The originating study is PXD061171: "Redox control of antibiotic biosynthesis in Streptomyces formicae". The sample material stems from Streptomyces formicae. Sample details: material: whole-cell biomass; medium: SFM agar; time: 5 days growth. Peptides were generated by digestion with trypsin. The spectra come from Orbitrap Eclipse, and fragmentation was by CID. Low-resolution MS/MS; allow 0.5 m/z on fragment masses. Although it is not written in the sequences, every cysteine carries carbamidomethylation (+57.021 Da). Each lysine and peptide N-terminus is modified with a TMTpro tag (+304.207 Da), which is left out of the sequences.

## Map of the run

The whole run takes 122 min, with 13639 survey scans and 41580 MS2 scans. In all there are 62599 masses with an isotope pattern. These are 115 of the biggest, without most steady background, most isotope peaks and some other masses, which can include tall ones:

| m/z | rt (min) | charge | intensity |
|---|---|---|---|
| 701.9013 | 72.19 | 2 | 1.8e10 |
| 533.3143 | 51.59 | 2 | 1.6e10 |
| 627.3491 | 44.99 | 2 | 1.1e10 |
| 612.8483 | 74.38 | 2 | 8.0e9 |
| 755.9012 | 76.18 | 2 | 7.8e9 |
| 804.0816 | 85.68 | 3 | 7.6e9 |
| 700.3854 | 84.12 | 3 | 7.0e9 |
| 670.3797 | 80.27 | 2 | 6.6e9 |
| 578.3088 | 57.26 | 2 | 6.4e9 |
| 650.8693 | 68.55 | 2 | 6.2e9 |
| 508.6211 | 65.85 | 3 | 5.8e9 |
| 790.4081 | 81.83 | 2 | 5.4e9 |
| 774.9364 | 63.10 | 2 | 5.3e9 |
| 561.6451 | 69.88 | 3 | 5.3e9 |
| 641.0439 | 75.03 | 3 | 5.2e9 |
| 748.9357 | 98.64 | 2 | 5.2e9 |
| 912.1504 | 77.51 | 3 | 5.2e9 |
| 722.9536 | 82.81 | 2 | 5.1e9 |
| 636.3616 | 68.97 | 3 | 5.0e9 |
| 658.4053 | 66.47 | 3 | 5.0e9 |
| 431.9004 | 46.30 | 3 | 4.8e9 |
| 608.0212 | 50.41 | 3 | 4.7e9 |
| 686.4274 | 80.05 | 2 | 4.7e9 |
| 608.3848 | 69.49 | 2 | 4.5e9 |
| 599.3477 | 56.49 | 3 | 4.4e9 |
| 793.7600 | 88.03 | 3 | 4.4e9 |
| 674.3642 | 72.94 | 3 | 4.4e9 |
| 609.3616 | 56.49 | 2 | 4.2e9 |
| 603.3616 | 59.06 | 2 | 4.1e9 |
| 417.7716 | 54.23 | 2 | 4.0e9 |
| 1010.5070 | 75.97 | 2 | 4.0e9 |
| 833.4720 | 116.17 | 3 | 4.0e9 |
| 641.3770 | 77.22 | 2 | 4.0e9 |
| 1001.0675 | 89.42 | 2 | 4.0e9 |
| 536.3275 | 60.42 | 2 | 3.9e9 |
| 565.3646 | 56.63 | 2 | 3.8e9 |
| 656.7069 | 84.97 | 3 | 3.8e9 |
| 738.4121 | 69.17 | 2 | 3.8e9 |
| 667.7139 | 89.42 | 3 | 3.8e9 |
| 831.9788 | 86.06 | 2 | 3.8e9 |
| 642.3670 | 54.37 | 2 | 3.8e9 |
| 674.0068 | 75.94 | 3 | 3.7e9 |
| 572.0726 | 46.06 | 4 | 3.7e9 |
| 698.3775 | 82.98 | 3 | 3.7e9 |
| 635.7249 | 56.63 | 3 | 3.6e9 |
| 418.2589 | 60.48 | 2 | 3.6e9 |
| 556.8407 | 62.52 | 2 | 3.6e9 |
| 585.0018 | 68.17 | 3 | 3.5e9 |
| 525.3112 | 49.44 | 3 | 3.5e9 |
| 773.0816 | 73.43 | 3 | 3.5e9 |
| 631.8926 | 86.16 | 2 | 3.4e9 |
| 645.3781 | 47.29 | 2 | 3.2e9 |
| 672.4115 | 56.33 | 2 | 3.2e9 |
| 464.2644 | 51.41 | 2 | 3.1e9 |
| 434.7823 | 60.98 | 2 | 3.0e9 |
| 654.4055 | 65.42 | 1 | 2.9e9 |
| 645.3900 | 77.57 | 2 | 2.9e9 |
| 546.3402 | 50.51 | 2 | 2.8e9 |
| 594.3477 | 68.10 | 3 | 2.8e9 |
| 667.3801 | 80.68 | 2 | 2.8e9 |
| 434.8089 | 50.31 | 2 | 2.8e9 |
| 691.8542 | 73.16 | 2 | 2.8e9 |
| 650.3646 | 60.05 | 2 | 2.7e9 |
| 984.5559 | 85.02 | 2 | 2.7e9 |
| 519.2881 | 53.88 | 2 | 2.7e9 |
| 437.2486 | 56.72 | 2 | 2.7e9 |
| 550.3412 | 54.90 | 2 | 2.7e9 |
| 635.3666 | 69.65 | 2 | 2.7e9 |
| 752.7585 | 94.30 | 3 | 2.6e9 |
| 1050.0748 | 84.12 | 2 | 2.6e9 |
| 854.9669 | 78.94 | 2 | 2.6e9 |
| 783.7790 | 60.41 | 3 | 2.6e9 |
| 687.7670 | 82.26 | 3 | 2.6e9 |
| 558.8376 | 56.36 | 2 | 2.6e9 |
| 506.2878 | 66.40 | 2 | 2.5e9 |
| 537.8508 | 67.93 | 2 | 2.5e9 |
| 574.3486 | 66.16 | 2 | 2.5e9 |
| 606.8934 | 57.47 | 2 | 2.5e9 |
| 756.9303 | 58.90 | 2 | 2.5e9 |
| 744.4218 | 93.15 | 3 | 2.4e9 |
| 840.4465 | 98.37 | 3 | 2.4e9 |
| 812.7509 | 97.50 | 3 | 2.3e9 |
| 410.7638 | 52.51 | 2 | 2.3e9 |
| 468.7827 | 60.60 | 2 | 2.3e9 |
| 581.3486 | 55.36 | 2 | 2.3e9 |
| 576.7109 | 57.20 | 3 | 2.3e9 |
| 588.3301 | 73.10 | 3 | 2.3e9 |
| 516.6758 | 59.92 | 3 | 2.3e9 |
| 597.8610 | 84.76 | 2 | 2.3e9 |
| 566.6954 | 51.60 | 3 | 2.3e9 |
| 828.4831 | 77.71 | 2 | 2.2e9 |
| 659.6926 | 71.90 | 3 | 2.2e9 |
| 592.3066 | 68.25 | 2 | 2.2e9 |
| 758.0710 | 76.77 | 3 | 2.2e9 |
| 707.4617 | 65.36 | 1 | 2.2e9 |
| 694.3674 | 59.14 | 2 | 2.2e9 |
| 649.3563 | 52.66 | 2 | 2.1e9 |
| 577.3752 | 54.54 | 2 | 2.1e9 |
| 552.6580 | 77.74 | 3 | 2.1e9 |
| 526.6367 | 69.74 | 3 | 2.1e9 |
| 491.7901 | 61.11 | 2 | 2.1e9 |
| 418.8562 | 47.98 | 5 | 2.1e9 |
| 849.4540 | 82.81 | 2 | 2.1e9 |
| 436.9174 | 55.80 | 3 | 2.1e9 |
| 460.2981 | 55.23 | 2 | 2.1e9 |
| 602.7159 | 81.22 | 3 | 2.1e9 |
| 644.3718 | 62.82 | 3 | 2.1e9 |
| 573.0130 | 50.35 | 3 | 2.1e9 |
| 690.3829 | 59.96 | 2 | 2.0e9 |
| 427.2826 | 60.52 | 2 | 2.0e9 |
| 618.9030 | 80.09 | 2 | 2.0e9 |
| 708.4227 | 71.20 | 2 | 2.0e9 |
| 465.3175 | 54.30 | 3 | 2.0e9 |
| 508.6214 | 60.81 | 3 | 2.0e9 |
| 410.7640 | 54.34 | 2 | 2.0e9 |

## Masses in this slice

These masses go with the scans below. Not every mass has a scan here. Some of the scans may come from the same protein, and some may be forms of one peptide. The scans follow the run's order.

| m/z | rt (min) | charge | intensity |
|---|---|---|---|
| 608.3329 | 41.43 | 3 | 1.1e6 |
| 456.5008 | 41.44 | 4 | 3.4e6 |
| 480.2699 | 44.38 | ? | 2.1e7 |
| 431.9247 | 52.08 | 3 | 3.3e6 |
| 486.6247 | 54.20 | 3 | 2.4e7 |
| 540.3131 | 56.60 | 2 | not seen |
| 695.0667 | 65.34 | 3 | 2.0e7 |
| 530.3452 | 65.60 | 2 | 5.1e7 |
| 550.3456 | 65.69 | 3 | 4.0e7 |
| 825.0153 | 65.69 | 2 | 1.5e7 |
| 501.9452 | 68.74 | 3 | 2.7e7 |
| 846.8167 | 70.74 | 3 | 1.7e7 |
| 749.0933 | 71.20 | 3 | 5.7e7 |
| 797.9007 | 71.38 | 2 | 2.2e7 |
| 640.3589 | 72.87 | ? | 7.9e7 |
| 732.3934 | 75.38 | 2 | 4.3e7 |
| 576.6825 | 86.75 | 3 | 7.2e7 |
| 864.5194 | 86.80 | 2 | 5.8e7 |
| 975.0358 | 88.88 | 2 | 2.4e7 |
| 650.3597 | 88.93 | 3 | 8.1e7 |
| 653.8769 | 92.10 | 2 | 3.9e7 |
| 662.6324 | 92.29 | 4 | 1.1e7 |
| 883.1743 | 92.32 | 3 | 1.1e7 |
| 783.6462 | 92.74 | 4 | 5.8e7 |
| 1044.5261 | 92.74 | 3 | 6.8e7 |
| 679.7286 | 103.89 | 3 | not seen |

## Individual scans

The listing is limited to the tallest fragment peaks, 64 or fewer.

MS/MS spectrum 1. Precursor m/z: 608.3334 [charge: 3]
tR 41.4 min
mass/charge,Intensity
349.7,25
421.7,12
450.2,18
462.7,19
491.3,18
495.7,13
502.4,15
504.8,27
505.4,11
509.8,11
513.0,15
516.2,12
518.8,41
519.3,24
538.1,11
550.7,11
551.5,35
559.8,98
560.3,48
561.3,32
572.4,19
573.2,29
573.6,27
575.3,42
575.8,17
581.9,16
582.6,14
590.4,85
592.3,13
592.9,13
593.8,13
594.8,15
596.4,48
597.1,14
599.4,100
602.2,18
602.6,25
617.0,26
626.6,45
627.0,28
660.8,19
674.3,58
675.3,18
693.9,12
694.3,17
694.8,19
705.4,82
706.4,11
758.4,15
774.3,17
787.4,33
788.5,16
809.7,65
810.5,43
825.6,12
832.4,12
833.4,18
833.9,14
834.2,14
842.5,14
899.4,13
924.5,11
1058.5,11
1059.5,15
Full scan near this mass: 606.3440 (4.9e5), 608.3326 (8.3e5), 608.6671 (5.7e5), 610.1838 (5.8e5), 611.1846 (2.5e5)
Possible identities: {"LATDHGHLTAGQAAR": "99%"}
Protein: Ribonuclease Z (rnz, A0A291Q7H9)
Peak annotations:
- 502.4: y5
- 573.2: y6
- 674.3: y7
- 787.4: y8
- 924.5: y9
- 462.7: y9²⁺
- 491.3: y10²⁺
- 559.8: y11²⁺
- 590.4: b3
- 705.4: b4
- 842.5: b5
- 421.7: b5²⁺
- 899.4: b6
- 450.2: b6²⁺
- 518.8: b7²⁺
- 575.3: b8²⁺
- 572.4: b3-H2O
- 602.6: precursor-H2O³⁺
- 675.3: y7 iso1
- 706.4: b4 iso1
- 788.5: y8 iso1

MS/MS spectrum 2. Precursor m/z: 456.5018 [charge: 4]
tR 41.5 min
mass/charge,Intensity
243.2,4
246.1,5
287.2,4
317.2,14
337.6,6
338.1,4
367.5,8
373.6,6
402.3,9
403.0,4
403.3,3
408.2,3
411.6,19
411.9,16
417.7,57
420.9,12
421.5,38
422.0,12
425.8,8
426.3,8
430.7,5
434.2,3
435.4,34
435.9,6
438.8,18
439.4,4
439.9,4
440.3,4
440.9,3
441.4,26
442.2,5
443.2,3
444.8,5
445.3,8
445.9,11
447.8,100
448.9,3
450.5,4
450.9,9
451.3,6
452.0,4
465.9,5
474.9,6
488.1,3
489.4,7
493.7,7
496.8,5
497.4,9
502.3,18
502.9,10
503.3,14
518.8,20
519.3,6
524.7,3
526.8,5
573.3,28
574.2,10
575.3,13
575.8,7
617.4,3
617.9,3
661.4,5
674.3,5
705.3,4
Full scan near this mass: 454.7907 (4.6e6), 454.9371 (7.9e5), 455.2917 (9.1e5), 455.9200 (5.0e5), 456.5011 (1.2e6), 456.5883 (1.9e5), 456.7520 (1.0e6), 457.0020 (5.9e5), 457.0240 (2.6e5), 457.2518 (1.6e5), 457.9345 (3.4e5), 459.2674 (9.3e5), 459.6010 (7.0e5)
Same neutral mass as scan 1, at another charge and at about the same time. Recurring here: scan 1's b4, b5²⁺, b7²⁺, b8²⁺, y5, y6 and y7.
Possible identities: {"LATDHGHLTAGQAAR": "99%"}
Protein: Ribonuclease Z (rnz, A0A291Q7H9)
Peak annotations:
- 246.1: y2
- 317.2: y3
- 445.3: y4
- 502.3: y5
- 573.3: y6
- 674.3: y7
- 445.9: y13³⁺
- 489.4: b2
- 705.3: b4
- 421.5: b5²⁺
- 518.8: b7²⁺
- 575.3: b8²⁺
- 417.7: b9³⁺
- 441.4: b10³⁺ or b6-H2O²⁺
- 574.2: y6 iso1

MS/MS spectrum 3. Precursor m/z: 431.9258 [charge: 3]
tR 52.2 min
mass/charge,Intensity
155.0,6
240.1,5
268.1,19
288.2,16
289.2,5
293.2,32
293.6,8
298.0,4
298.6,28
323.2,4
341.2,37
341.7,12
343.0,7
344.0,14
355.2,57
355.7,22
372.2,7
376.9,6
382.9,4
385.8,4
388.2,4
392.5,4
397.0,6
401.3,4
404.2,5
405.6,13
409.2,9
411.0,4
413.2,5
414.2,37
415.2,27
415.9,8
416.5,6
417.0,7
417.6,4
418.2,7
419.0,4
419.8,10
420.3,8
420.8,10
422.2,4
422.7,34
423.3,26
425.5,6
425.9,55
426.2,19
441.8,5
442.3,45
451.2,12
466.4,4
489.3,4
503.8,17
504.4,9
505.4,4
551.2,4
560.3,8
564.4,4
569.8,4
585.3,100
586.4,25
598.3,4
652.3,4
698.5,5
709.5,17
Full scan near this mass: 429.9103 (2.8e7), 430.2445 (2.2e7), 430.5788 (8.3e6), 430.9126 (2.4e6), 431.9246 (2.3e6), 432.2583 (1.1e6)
Possible identities: {"HPGIPAELR": "50%"}
Protein: Glycogen debranching enzyme (KY5_5596c, A0A291QGK9), if the peptide is right
Peak annotations:
- 288.2: y2
- 585.3: y5
- 293.2: y5²⁺
- 698.5: y6
- 442.3: b1
- 298.6: b3²⁺
- 709.5: b4
- 355.2: b4²⁺
- 503.8: b7²⁺
- 560.3: b8²⁺
- 414.2: a1
- 425.9: precursor-H2O³⁺
- 586.4: y5 iso1

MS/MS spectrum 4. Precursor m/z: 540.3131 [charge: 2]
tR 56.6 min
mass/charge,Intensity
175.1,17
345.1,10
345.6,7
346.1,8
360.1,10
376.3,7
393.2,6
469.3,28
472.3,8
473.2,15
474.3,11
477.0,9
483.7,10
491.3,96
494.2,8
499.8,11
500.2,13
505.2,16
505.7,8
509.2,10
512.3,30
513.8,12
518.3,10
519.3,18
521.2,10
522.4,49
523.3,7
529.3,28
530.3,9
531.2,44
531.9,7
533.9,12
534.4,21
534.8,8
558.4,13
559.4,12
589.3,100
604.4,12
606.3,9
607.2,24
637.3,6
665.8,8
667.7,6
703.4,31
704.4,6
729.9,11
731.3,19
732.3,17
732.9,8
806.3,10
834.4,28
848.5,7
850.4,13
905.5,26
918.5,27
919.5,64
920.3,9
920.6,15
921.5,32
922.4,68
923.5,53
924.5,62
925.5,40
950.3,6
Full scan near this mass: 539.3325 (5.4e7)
Possible identities: {"ADIVMAR": "95%"}
Protein: Mg-protoporphyrin IX chelatase (KY5_1769, A0A291Q5L9)
Peak annotations:
- 175.1: y1
- 589.3: y5
- 376.3: b1
- 491.3: b2
- 604.4: b3
- 703.4: b4
- 834.4: b5
- 905.5: b6
- 360.1: y3-NH3
- 473.2: b2-H2O
- 531.2: precursor-H2O²⁺

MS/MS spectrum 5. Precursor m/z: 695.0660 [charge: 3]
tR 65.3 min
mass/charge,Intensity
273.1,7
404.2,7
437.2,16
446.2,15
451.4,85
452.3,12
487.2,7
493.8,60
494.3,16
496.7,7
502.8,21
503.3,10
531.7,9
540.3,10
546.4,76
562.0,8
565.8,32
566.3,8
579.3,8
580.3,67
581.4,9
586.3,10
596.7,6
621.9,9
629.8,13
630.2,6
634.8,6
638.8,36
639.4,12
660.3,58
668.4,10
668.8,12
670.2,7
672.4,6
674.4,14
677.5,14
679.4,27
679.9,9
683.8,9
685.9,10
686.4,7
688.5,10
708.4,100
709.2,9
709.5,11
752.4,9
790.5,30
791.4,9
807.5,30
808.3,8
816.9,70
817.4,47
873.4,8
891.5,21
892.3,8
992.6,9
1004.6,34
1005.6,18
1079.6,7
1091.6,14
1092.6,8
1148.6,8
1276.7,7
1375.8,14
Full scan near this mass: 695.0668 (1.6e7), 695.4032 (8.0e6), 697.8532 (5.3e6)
Possible identities: {"AVTDVTLSGQVQEK": "99%"}
Protein: Uncharacterized protein (KY5_1008, A0A291Q3F3)
Peak annotations:
- 451.4: y1
- 580.3: y2
- 708.4: y3
- 807.5: y4
- 404.2: y4²⁺
- 992.6: y6
- 496.7: y6²⁺
- 1079.6: y7
- 540.3: y7²⁺
- 596.7: y8²⁺
- 790.5: b5
- 891.5: b6
- 1004.6: b7
- 502.8: b7²⁺
- 1091.6: b8
- 546.4: b8²⁺
- 1148.6: b9
- 1276.7: b10
- 638.8: b10²⁺
- 1375.8: b11
- 752.4: b12²⁺
- 816.9: b13²⁺
- 873.4: b6-H2O
- 493.8: b7-H2O²⁺
- 565.8: b9-H2O²⁺
- 629.8: b10-H2O²⁺
- 679.4: b11-H2O²⁺
- 452.3: y1 iso1
- 581.4: y2 iso1
- 791.4: b5 iso1
- 808.3: y4 iso1
- 892.3: b6 iso1
- 1005.6: b7 iso1
- 1092.6: b8 iso1

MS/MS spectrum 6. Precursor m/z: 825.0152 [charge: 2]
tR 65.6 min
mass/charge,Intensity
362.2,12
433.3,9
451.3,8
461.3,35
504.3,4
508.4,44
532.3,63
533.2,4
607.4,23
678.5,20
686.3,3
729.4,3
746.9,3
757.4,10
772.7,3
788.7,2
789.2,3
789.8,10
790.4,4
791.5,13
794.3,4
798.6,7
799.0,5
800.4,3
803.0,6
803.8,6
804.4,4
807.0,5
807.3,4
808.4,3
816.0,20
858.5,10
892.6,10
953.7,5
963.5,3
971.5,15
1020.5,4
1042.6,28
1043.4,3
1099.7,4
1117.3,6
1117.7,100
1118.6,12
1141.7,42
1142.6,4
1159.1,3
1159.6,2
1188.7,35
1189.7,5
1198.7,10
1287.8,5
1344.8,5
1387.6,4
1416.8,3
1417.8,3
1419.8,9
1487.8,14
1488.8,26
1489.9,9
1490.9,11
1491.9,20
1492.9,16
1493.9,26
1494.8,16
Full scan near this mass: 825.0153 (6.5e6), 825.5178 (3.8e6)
Possible identities: {"GVAPGATLAVGK": "99%"}
Protein: Putative secreted peptidase (KY5_2507c, A0A291Q7P9)
Peak annotations:
- 451.3: y1
- 508.4: y2
- 607.4: y3
- 678.5: y4
- 791.5: y5
- 892.6: y6
- 963.5: y7
- 1020.5: y8
- 1117.7: y9
- 1188.7: y10
- 1287.8: y11
- 362.2: b1
- 461.3: b2
- 532.3: b3
- 686.3: b5
- 757.4: b6
- 858.5: b7
- 971.5: b8
- 1042.6: b9
- 1141.7: b10
- 1198.7: b11
- 1099.7: y9-H2O
- 953.7: b8-H2O
- 504.3: a3
- 729.4: a6
- 433.3: a2 or y1-H2O
- 816.0: precursor-H2O²⁺
- 533.2: b3 iso1
- 1118.6: y9 iso1
- 1142.6: b10 iso1
- 1189.7: y10 iso1

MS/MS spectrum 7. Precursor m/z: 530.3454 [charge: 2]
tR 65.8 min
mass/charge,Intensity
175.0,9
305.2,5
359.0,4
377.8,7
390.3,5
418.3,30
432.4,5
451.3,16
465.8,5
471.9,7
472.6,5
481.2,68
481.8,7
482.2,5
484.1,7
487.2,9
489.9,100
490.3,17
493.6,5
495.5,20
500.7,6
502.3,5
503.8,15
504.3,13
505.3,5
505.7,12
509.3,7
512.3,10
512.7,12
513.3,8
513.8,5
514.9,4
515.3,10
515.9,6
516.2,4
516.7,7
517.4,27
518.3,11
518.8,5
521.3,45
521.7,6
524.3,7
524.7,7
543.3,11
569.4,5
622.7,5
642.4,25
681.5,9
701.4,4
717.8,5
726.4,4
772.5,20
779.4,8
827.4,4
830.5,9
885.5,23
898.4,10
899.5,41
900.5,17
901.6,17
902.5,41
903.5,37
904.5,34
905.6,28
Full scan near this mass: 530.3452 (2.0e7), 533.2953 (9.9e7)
Possible identities: {"IVPSALR": "85%"}
Protein: Putative endonuclease (KY5_4203c, A0A291QBY8)
Peak annotations:
- 175.0: y1
- 543.3: y5
- 642.4: y6
- 418.3: b1
- 517.4: b2
- 701.4: b4
- 772.5: b5
- 885.5: b6
- 390.3: a1
- 521.3: precursor-H2O²⁺
- 518.3: b2 iso1

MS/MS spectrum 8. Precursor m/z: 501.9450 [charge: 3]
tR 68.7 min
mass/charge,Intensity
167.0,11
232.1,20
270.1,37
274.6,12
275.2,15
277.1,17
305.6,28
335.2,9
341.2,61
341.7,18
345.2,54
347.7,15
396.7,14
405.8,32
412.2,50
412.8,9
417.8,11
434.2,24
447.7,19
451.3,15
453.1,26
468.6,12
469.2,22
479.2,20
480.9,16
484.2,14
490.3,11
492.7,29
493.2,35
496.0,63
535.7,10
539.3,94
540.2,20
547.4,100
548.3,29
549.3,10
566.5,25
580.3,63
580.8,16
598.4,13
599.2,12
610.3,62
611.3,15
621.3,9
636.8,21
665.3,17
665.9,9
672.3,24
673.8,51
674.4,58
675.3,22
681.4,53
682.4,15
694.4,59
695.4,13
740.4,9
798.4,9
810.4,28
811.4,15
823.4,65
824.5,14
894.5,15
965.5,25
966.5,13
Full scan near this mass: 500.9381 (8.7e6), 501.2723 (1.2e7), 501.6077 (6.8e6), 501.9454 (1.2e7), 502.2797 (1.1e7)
Possible identities: {"YVGGEAPTLHR": "80%"}
Protein: Transcription-repair-coupling factor (mfd, A0ABY3WYM8), if the peptide is right
Peak annotations:
- 694.4: y6
- 347.7: y6²⁺
- 823.4: y7
- 412.2: y7²⁺
- 469.2: y9²⁺
- 681.4: b4
- 810.4: b5
- 405.8: b5²⁺
- 665.3: b10²⁺
- 480.9: b7-H2O²⁺
- 539.3: a2
- 496.0: precursor-H2O³⁺
- 682.4: b4 iso1
- 695.4: y6 iso1
- 811.4: b5 iso1
- 824.5: y7 iso1

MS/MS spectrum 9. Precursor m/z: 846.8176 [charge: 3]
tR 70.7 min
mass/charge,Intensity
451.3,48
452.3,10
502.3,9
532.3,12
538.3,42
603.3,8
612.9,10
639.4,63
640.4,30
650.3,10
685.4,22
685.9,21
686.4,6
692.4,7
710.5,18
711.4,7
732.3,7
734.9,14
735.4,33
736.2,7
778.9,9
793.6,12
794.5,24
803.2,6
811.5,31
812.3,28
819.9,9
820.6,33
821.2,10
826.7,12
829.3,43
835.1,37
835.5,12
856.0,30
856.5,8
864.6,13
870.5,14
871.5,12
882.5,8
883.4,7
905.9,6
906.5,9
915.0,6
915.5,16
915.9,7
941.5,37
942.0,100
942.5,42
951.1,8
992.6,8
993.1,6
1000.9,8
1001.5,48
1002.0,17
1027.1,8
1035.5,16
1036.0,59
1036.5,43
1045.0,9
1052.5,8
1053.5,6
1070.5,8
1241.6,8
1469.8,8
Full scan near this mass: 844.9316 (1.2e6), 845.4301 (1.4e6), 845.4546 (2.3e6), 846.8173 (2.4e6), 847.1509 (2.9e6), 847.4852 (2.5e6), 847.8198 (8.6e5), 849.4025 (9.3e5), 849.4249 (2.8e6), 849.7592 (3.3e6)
Possible identities: {"INPQIGGGSIGAVSTATATSK": "99%"}
Protein: Diaminopimelate decarboxylase (KY5_3259, A0A291Q9V7)
Peak annotations:
- 451.3: y1
- 538.3: y2
- 639.4: y3
- 710.5: y4
- 811.5: y5
- 882.5: y6
- 1070.5: y8
- 835.1: y16²⁺
- 532.3: b2
- 870.5: b5
- 1241.6: b10
- 650.3: b11²⁺
- 685.4: b12²⁺
- 734.9: b13²⁺
- 778.9: b14²⁺
- 829.3: b15²⁺
- 864.6: b16²⁺
- 915.5: b17²⁺
- 1001.5: b19²⁺
- 1045.0: b20²⁺
- 692.4: y4-H2O
- 793.6: y5-H2O
- 794.5: y5-NH3
- 819.9: b15-H2O²⁺
- 905.9: b17-H2O²⁺
- 941.5: b18-H2O²⁺
- 452.3: y1 iso1
- 640.4: y3 iso1
- 711.4: y4 iso1

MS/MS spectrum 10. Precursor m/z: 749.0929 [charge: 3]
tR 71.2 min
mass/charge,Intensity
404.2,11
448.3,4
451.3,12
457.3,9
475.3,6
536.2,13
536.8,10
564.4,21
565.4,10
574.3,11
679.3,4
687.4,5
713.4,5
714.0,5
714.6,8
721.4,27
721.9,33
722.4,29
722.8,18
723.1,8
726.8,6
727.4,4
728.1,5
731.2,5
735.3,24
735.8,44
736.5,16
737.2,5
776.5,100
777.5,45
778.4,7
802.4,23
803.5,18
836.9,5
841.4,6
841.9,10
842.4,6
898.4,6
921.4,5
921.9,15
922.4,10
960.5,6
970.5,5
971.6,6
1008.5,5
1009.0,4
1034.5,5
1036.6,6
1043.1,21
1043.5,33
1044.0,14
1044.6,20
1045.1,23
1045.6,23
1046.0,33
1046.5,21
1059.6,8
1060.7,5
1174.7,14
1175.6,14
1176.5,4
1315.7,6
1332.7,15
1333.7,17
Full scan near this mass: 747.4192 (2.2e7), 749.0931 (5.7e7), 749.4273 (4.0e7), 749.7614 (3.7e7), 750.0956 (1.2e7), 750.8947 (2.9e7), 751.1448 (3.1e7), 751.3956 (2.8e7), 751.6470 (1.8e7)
Possible identities: {"VAVLDTGVDTGHPDLK": "99%"}
Protein: Putative secreted peptidase (KY5_2507c, A0A291Q7P9)
Peak annotations:
- 451.3: y1
- 564.4: y2
- 679.3: y3
- 776.5: y4
- 970.5: y6
- 536.2: y7²⁺
- 722.4: y11²⁺
- 921.9: y15²⁺
- 404.2: b1
- 475.3: b2
- 574.3: b3
- 687.4: b4
- 802.4: b5
- 960.5: b7
- 1059.6: b8
- 1174.7: b9
- 1332.7: b11
- 735.8: b12²⁺
- 841.9: b14²⁺
- 713.4: y11-H2O²⁺
- 457.3: b2-H2O or y5²⁺
- 565.4: y2 iso1
- 777.5: y4 iso1
- 1060.7: b8 iso1

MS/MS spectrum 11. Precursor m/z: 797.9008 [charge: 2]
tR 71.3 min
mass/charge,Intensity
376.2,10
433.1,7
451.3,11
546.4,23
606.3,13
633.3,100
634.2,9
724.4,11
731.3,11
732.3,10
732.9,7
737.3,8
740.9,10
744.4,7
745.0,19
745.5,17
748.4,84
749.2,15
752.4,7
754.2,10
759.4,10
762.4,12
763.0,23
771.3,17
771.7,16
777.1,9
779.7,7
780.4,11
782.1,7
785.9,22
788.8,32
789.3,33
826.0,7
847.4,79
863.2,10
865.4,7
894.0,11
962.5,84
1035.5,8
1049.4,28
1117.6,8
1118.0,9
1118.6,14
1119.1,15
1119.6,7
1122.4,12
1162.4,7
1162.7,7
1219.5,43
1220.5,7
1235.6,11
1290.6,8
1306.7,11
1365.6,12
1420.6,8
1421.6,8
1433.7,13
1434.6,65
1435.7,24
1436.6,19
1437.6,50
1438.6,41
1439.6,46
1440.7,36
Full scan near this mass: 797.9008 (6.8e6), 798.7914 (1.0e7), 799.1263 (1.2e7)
Possible identities: {"AGLWDDCLANR": "99%"}
Protein: Putative endonuclease (KY5_4203c, A0A291QBY8)
Peak annotations:
- 633.3: y5
- 748.4: y6
- 863.2: y7
- 1049.4: y8
- 1162.4: y9
- 1219.5: y10
- 376.2: b1
- 546.4: b3
- 847.4: b5
- 962.5: b6
- 1122.4: b7
- 1235.6: b8
- 1306.7: b9
- 1420.6: b10
- 731.3: y6-NH3
- 789.3: precursor-H2O²⁺
- 634.2: y5 iso1
- 749.2: y6 iso1
- 1220.5: y10 iso1
- 1421.6: b10 iso1

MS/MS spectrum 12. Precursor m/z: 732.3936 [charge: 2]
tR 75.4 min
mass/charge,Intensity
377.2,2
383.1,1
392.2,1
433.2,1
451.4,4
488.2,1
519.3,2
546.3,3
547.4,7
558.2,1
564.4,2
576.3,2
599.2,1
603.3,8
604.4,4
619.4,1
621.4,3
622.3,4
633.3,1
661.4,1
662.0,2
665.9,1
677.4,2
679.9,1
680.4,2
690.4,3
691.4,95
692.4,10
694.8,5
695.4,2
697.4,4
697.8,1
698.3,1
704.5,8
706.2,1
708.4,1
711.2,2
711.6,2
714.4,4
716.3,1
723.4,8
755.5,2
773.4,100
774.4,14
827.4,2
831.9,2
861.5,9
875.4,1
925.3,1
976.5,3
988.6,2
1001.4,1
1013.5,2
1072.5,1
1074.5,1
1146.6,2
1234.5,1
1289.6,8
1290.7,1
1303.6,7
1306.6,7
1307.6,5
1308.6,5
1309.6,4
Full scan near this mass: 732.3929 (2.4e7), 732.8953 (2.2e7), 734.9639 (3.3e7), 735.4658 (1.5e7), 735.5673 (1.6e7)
Possible identities: {"SALDPSLWDR": "99%"}
Protein: Transcriptional regulator, TetR family (KY5_5043, A0A291QEC3)
Peak annotations:
- 773.4: y6
- 576.3: b3
- 691.4: b4
- 988.6: b7
- 1289.6: b9
- 723.4: precursor-H2O²⁺
- 692.4: b4 iso1
- 774.4: y6 iso1
- 1290.7: b9 iso1

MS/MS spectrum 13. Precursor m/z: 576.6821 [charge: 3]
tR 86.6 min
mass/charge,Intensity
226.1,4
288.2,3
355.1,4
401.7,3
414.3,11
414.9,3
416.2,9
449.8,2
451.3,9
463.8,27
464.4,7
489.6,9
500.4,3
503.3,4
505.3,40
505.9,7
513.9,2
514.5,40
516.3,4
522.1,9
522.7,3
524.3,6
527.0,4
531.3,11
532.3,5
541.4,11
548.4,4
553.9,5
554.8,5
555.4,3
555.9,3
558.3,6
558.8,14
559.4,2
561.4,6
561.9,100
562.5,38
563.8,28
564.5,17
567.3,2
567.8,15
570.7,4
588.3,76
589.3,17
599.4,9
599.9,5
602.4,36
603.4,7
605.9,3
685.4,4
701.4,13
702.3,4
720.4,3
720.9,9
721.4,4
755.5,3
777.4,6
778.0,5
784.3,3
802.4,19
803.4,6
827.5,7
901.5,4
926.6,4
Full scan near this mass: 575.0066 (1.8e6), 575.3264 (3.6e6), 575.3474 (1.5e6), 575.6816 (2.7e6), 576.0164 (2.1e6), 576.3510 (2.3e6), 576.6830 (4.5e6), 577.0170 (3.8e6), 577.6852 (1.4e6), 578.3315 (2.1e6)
Possible identities: {"ALLPQVTLGDGALR": "99%"}
Protein: Mg-protoporphyrin IX chelatase (KY5_1769, A0A291Q5L9)
Peak annotations:
- 288.2: y2
- 416.2: y4
- 531.3: y5
- 588.3: y6
- 701.4: y7
- 802.4: y8
- 401.7: y8²⁺
- 901.5: y9
- 451.3: y9²⁺
- 563.8: y11²⁺
- 602.4: b3
- 827.5: b5
- 414.3: b5²⁺
- 926.6: b6
- 463.8: b6²⁺
- 514.5: b7²⁺
- 599.4: b9²⁺
- 685.4: b11²⁺
- 720.9: b12²⁺
- 777.4: b13²⁺
- 505.3: b7-H2O²⁺
- 561.9: b8-H2O²⁺
- 532.3: y5 iso1
- 589.3: y6 iso1
- 603.4: b3 iso1
- 702.3: y7 iso1
- 803.4: y8 iso1

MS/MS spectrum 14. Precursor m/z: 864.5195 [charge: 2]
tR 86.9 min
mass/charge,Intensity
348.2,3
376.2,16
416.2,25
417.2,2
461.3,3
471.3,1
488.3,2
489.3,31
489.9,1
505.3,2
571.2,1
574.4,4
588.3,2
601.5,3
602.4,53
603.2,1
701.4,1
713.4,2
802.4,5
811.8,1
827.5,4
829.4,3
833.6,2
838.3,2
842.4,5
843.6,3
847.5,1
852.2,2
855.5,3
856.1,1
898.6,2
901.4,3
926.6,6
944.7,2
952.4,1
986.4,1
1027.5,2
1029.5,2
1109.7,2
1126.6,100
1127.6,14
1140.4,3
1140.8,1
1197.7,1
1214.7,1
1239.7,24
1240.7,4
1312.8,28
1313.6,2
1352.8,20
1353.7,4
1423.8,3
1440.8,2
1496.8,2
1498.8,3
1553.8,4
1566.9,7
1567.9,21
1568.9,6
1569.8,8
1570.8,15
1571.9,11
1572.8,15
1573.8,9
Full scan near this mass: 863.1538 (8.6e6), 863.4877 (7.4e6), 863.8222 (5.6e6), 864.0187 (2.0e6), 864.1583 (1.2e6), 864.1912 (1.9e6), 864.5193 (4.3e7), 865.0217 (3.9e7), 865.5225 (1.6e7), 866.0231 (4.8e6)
The same neutral mass as scan 13, at another charge and at about the same time. The peaks in common include scan 13's b3, b5, b6, y4, y8 and y9.
Possible identities: {"ALLPQVTLGDGALR": "99%"}
Protein: Mg-protoporphyrin IX chelatase (KY5_1769, A0A291Q5L9)
Peak annotations:
- 416.2: y4
- 802.4: y8
- 901.4: y9
- 1126.6: y11
- 1239.7: y12
- 1352.8: y13
- 376.2: b1
- 489.3: b2
- 602.4: b3
- 827.5: b5
- 926.6: b6
- 1027.5: b7
- 1197.7: b9
- 1312.8: b10
- 1553.8: b13
- 1423.8: b12-NH3
- 348.2: a1
- 461.3: a2
- 574.4: a3
- 855.5: precursor-H2O²⁺
- 417.2: y4 iso1
- 603.2: b3 iso1
- 1127.6: y11 iso1
- 1240.7: y12 iso1
- 1313.6: b10 iso1
- 1353.7: y13 iso1

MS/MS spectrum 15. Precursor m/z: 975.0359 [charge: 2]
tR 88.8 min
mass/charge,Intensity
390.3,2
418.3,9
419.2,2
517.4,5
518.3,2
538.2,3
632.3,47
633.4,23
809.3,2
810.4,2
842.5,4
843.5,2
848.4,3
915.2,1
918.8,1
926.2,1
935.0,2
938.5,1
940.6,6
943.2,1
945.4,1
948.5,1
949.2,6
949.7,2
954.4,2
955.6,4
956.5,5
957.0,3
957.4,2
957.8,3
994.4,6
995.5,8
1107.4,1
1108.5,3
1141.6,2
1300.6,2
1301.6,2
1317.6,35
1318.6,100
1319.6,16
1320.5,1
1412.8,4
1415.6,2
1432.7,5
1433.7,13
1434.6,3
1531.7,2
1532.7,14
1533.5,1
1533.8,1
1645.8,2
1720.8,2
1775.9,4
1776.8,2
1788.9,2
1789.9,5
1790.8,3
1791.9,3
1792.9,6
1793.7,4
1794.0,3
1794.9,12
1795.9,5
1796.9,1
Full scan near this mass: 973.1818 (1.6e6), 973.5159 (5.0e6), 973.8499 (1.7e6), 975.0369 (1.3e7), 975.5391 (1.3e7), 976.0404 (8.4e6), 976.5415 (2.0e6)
Possible identities: {"LVDPLLGQAAEYAER": "99%"}
Protein: Arsenical pump-driving ATPase (KY5_4333c, A0A291QCC1)
Peak annotations:
- 538.2: y4
- 994.4: y9
- 1317.6: y12
- 1432.7: y13
- 1531.7: y14
- 418.3: b1
- 517.4: b2
- 632.3: b3
- 842.5: b5
- 955.6: b6
- 1645.8: b13
- 1300.6: y12-NH3
- 390.3: a1
- 419.2: b1 iso1
- 518.3: b2 iso1
- 633.4: b3 iso1
- 843.5: b5 iso1
- 1301.6: y12-NH3 iso1

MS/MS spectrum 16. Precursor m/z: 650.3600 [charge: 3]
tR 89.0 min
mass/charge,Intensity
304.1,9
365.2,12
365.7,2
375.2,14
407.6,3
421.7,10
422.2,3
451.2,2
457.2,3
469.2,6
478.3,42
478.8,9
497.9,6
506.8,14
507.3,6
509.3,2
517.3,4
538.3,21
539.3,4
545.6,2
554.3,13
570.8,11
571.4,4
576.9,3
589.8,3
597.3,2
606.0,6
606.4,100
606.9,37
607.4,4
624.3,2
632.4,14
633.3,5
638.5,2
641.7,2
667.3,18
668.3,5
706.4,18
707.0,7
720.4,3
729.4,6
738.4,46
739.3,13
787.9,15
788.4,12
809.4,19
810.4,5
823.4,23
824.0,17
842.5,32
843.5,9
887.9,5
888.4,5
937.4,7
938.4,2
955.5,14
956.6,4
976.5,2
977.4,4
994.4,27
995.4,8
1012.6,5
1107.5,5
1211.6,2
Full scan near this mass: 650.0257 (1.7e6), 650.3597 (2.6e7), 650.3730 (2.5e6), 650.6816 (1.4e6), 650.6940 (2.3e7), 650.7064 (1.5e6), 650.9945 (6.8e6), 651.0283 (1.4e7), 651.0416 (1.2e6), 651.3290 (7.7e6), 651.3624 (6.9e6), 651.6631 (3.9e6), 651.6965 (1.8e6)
Same neutral mass as scan 15, in a different charge state and at about the same time. Shared peaks include that scan's b2, b3, b5, b6, y4 and y9.
Possible identities: {"LVDPLLGQAAEYAER": "99%"}
Protein: Arsenical pump-driving ATPase (KY5_4333c, A0A291QCC1)
Peak annotations:
- 304.1: y2
- 375.2: y3
- 538.3: y4
- 667.3: y5
- 738.4: y6
- 809.4: y7
- 937.4: y8
- 469.2: y8²⁺
- 994.4: y9
- 1107.5: y10
- 554.3: y10²⁺
- 517.3: b2
- 632.4: b3
- 729.4: b4
- 842.5: b5
- 955.5: b6
- 478.3: b6²⁺
- 1012.6: b7
- 506.8: b7²⁺
- 570.8: b8²⁺
- 1211.6: b9
- 606.4: b9²⁺
- 706.4: b11²⁺
- 787.9: b12²⁺
- 823.4: b13²⁺
- 887.9: b14²⁺
- 976.5: y9-H2O
- 977.4: y9-NH3
- 539.3: y4 iso1
- 633.3: b3 iso1
- 668.3: y5 iso1
- 739.3: y6 iso1
- 810.4: y7 iso1
- 843.5: b5 iso1
- 938.4: y8 iso1
- 956.6: b6 iso1
- 995.4: y9 iso1

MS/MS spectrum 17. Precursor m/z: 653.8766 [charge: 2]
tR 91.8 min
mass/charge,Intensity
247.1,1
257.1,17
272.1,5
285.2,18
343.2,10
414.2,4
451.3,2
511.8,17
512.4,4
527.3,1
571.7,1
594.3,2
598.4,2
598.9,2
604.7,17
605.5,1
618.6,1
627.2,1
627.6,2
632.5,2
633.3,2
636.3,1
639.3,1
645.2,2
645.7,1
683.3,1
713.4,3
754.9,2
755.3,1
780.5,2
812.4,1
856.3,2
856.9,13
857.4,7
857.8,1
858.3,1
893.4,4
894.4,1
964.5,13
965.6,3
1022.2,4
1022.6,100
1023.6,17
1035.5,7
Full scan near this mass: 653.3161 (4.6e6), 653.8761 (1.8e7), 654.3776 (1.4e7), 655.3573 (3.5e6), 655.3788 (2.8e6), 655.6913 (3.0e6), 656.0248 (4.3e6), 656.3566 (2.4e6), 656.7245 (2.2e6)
Possible identities: no reliable match

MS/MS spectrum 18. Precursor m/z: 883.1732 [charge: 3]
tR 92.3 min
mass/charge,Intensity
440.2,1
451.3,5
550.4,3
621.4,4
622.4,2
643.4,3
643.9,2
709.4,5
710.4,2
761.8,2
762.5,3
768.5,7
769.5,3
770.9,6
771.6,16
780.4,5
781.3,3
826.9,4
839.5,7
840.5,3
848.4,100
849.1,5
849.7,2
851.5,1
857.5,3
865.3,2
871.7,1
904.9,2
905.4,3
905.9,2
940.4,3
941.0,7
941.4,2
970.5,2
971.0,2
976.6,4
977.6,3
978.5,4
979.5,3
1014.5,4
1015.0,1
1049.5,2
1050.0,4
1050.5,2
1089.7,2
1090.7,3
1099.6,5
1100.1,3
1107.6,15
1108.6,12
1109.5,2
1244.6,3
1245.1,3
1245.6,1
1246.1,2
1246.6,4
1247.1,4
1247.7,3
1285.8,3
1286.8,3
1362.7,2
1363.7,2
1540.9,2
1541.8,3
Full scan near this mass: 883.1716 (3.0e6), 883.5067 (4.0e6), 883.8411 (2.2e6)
Possible identities: {"AAFDAVVEPGTPVLHAFAVK": "99%"}
Protein: Diaminopimelate decarboxylase (KY5_3259, A0A291Q9V7)
Peak annotations:
- 451.3: y1
- 550.4: y2
- 621.4: y3
- 768.5: y4
- 839.5: y5
- 976.6: y6
- 1285.8: y9
- 643.4: y9²⁺
- 709.4: b4
- 780.4: b5
- 978.5: b7
- 1107.6: b8
- 1362.7: b11
- 940.4: b16²⁺
- 622.4: y3 iso1
- 710.4: b4 iso1
- 769.5: y4 iso1
- 781.3: b5 iso1
- 840.5: y5 iso1
- 977.6: y6 iso1
- 979.5: b7 iso1
- 1108.6: b8 iso1
- 1286.8: y9 iso1

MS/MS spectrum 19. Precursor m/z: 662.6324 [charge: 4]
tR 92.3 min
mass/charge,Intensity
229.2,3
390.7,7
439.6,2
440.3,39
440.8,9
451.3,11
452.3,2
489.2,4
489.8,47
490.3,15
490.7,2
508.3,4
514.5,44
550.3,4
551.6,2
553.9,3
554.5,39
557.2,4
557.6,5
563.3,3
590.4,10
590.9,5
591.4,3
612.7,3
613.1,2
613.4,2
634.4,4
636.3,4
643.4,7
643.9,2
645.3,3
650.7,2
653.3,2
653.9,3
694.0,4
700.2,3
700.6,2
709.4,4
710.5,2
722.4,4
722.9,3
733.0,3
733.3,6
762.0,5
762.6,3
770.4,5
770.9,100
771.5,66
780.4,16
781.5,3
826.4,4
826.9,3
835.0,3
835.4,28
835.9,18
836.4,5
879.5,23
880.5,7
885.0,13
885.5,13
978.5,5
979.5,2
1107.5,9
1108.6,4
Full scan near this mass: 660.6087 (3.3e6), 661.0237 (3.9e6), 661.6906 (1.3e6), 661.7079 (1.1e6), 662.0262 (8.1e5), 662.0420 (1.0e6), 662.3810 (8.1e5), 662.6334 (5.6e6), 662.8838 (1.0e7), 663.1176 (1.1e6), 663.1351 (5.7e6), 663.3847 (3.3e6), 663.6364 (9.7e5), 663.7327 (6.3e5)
Same neutral mass as scan 18, at another charge and at about the same time. Recurring here: scan 18's b4, b5, b7, b8, y1, y2 and y9²⁺.
Possible identities: {"AAFDAVVEPGTPVLHAFAVK": "99%"}
Protein: Diaminopimelate decarboxylase (KY5_3259, A0A291Q9V7)
Peak annotations:
- 451.3: y1
- 550.3: y2
- 643.4: y9²⁺
- 694.0: y10²⁺
- 722.4: y11²⁺
- 770.9: y12²⁺
- 514.5: y12³⁺
- 835.4: y13²⁺
- 885.0: y14²⁺
- 590.4: y14³⁺
- 709.4: b4
- 780.4: b5
- 879.5: b6
- 440.3: b6²⁺
- 978.5: b7
- 489.8: b7²⁺
- 1107.5: b8
- 554.5: b8²⁺
- 452.3: y1 iso1
- 781.5: b5 iso1
- 880.5: b6 iso1
- 979.5: b7 iso1
- 1108.6: b8 iso1

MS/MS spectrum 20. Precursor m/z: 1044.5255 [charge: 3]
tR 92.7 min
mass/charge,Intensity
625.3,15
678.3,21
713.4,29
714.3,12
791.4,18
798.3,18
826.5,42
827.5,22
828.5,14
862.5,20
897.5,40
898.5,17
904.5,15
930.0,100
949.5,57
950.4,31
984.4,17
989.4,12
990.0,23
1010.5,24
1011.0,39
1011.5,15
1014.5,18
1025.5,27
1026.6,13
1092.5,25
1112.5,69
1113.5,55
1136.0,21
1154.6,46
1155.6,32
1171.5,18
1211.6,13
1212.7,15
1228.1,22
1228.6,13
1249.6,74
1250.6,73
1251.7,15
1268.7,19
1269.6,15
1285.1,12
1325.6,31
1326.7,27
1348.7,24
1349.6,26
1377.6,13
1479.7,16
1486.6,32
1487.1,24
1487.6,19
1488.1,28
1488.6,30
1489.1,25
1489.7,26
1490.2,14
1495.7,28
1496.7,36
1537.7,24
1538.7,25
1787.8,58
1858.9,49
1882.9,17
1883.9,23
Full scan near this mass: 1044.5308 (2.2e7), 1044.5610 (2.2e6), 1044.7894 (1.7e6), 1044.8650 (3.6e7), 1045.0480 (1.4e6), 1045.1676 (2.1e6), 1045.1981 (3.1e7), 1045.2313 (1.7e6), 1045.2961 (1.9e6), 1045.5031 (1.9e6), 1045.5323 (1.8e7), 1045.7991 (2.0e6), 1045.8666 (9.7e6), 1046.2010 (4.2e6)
Possible identities: {"GFGFIAQEGGGPDVFVHYSAINANGFR": "99%"}
Protein: Cold shock protein CspD (KY5_4638c, A0A291QDS1)
Peak annotations:
- 678.3: y6
- 791.4: y7
- 862.5: y8
- 949.5: y9
- 1112.5: y10
- 1249.6: y11
- 625.3: y11²⁺
- 1348.7: y12
- 1495.7: y13
- 989.4: y19²⁺
- 713.4: b4
- 826.5: b5
- 897.5: b6
- 1025.5: b7
- 1154.6: b8
- 1211.6: b9
- 1268.7: b10
- 1325.6: b11
- 1537.7: b13
- 1882.9: b16
- 1011.0: b17²⁺
- 1092.5: b18²⁺
- 1136.0: b19²⁺
- 1171.5: b20²⁺
- 1228.1: b21²⁺
- 1285.1: b22²⁺
- 1479.7: b26²⁺
- 1377.6: b24²⁺ or y26-NH3²⁺
- 714.3: b4 iso1
- 827.5: b5 iso1
- 898.5: b6 iso1
- 950.4: y9 iso1
- 1026.6: b7 iso1
- 1113.5: y10 iso1
- 1155.6: b8 iso1
- 1250.6: y11 iso1
- 1269.6: b10 iso1
- 1326.7: b11 iso1
- 1538.7: b13 iso1
- 1883.9: b16 iso1

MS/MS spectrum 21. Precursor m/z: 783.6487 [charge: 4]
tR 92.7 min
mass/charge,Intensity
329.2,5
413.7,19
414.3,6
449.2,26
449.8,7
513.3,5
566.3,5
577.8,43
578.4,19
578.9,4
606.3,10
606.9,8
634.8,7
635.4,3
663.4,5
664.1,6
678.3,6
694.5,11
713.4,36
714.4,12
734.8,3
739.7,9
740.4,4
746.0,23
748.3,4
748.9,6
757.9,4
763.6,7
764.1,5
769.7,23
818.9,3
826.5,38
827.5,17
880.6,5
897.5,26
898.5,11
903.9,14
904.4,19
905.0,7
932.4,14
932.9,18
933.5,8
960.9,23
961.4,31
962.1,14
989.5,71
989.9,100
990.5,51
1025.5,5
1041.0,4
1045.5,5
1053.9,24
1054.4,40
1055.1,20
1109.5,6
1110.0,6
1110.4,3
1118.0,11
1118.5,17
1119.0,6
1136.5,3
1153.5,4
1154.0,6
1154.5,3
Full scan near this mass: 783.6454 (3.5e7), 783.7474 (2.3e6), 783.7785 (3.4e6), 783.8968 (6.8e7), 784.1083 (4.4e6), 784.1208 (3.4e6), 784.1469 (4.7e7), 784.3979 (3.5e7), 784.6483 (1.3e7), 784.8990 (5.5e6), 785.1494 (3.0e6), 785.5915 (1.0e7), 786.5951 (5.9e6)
Same neutral mass as scan 20, at another charge and at about the same time. Recurring here: scan 20's b4, b5, b6, b7, y6 and y19²⁺.
Possible identities: {"GFGFIAQEGGGPDVFVHYSAINANGFR": "90%"}
Protein: Cold shock protein CspD (KY5_4638c, A0A291QDS1)
Peak annotations:
- 678.3: y6
- 748.3: y13²⁺
- 904.4: y16²⁺
- 961.4: y18²⁺
- 989.9: y19²⁺
- 1054.4: y20²⁺
- 1118.5: y21²⁺
- 746.0: y21³⁺
- 1153.5: y22²⁺
- 566.3: b3
- 713.4: b4
- 826.5: b5
- 413.7: b5²⁺
- 897.5: b6
- 449.2: b6²⁺
- 1025.5: b7
- 577.8: b8²⁺
- 818.9: b14²⁺
- 769.7: b13²⁺ or y22³⁺
- 932.4: y17²⁺ or y9-NH3
- 714.4: b4 iso1
- 827.5: b5 iso1
- 898.5: b6 iso1

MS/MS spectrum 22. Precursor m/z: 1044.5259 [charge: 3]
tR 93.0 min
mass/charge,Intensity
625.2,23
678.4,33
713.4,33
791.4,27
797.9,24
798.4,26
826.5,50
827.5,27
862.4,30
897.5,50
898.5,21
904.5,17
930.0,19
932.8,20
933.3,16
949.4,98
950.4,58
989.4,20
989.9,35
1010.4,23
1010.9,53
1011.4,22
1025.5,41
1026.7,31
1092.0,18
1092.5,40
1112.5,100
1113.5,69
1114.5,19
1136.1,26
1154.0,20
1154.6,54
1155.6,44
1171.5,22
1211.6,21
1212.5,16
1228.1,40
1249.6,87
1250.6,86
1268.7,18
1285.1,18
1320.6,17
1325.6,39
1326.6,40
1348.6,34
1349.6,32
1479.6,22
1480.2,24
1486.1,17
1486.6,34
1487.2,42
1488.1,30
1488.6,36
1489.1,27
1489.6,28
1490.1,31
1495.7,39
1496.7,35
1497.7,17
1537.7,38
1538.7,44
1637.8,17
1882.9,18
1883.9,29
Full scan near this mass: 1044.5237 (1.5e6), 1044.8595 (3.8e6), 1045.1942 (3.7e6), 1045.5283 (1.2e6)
The same precursor as scan 20 and at about the same time. Shared peaks include that scan's y8, y9, y10, y11, y11²⁺, y12, y13 and y19²⁺.
Possible identities: {"GFGFIAQEGGGPDVFVHYSAINANGFR": "99%"}
Protein: Cold shock protein CspD (KY5_4638c, A0A291QDS1)
Peak annotations:
- 678.4: y6
- 791.4: y7
- 862.4: y8
- 949.4: y9
- 1112.5: y10
- 1249.6: y11
- 625.2: y11²⁺
- 1348.6: y12
- 1495.7: y13
- 797.9: y14²⁺
- 989.9: y19²⁺
- 1154.0: y22²⁺
- 713.4: b4
- 826.5: b5
- 897.5: b6
- 1025.5: b7
- 1154.6: b8
- 1211.6: b9
- 1268.7: b10
- 1325.6: b11
- 1537.7: b13
- 1882.9: b16
- 1010.9: b17²⁺
- 1092.5: b18²⁺
- 1136.1: b19²⁺
- 1171.5: b20²⁺
- 1228.1: b21²⁺
- 1285.1: b22²⁺
- 1320.6: b23²⁺
- 1479.6: b26²⁺
- 932.8: y17²⁺ or b16-H2O²⁺
- 827.5: b5 iso1
- 898.5: b6 iso1
- 950.4: y9 iso1
- 1026.7: b7 iso1
- 1113.5: y10 iso1
- 1155.6: b8 iso1
- 1212.5: b9 iso1
- 1326.6: b11 iso1
- 1349.6: y12 iso1
- 1496.7: y13 iso1
- 1538.7: b13 iso1

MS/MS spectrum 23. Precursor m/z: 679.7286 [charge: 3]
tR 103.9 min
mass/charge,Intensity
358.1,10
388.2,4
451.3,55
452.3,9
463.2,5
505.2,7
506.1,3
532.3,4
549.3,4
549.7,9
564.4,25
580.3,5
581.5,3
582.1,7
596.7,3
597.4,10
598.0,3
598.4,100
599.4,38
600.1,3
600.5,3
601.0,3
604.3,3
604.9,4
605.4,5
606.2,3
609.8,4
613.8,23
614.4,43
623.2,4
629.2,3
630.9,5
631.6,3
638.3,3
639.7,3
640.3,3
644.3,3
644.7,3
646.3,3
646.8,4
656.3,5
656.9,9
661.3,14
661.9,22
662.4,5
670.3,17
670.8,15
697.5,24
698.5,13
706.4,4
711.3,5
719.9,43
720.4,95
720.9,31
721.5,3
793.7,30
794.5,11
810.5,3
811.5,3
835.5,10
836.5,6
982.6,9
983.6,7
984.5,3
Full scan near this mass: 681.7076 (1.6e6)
Possible identities: none found

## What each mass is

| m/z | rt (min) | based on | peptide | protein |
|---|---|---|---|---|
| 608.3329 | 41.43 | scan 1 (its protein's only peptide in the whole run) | LATDHGHLTAGQAAR | rnz (rests on one peptide) |
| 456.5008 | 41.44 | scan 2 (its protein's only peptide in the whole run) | LATDHGHLTAGQAAR | rnz (rests on one peptide) |
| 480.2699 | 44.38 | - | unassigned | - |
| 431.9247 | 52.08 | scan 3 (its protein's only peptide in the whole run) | HPGIPAELR (only a guess) | Glycogen debranching enzyme (A0A291QGK9), if the peptide is right (rests on one peptide) |
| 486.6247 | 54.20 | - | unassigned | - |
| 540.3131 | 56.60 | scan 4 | ADIVMAR | Mg-protoporphyrin IX chelatase (A0A291Q5L9) |
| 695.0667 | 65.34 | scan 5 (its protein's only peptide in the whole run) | AVTDVTLSGQVQEK | Uncharacterized protein (A0A291Q3F3) (rests on one peptide) |
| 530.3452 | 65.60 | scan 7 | IVPSALR | Putative endonuclease (A0A291QBY8) |
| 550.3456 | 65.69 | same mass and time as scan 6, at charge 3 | GVAPGATLAVGK | Putative secreted peptidase (A0A291Q7P9) |
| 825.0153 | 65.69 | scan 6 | GVAPGATLAVGK | Putative secreted peptidase (A0A291Q7P9) |
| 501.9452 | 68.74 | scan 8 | YVGGEAPTLHR (uncertain) | mfd, if the peptide is right |
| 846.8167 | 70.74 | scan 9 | INPQIGGGSIGAVSTATATSK | Diaminopimelate decarboxylase (A0A291Q9V7) |
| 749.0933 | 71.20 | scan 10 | VAVLDTGVDTGHPDLK | Putative secreted peptidase (A0A291Q7P9) |
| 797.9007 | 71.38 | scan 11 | AGLWDDCLANR | Putative endonuclease (A0A291QBY8) |
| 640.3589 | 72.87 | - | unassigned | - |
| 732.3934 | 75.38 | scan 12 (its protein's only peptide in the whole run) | SALDPSLWDR | Transcriptional regulator, TetR family (A0A291QEC3) (rests on one peptide) |
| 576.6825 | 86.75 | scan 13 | ALLPQVTLGDGALR | Mg-protoporphyrin IX chelatase (A0A291Q5L9) |
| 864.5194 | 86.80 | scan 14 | ALLPQVTLGDGALR | Mg-protoporphyrin IX chelatase (A0A291Q5L9) |
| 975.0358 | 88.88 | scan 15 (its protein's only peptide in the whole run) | LVDPLLGQAAEYAER | Arsenical pump-driving ATPase (A0A291QCC1) (rests on one peptide) |
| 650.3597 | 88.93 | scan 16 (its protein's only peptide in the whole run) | LVDPLLGQAAEYAER | Arsenical pump-driving ATPase (A0A291QCC1) (rests on one peptide) |
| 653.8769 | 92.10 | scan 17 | unassigned | - |
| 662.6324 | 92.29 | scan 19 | AAFDAVVEPGTPVLHAFAVK | Diaminopimelate decarboxylase (A0A291Q9V7) |
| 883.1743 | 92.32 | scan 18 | AAFDAVVEPGTPVLHAFAVK | Diaminopimelate decarboxylase (A0A291Q9V7) |
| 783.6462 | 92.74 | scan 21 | GFGFIAQEGGGPDVFVHYSAINANGFR | Cold shock protein CspD (A0A291QDS1) |
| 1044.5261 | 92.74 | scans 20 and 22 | GFGFIAQEGGGPDVFVHYSAINANGFR | Cold shock protein CspD (A0A291QDS1) |
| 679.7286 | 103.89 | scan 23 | unassigned | - |

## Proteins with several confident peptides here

- Scans 4, 13 and 14: 2 peptides of Mg-protoporphyrin IX chelatase (KY5_1769, A0A291Q5L9). These scans cover residues 247-260 and 276-282 of its 696 residues.
- Scans 6 and 10: 2 peptides of Putative secreted peptidase (KY5_2507c, A0A291Q7P9). These scans cover residues 223-238 and 281-292 of its 1223 residues.
- Scans 7 and 11: 2 peptides of Putative endonuclease (KY5_4203c, A0A291QBY8). These scans cover residues 102-108 and 243-253 of its 731 residues.
- Scans 9, 18 and 19: 2 peptides of Diaminopimelate decarboxylase (KY5_3259, A0A291Q9V7). These scans cover residues 62-81 and 170-190 of its 460 residues.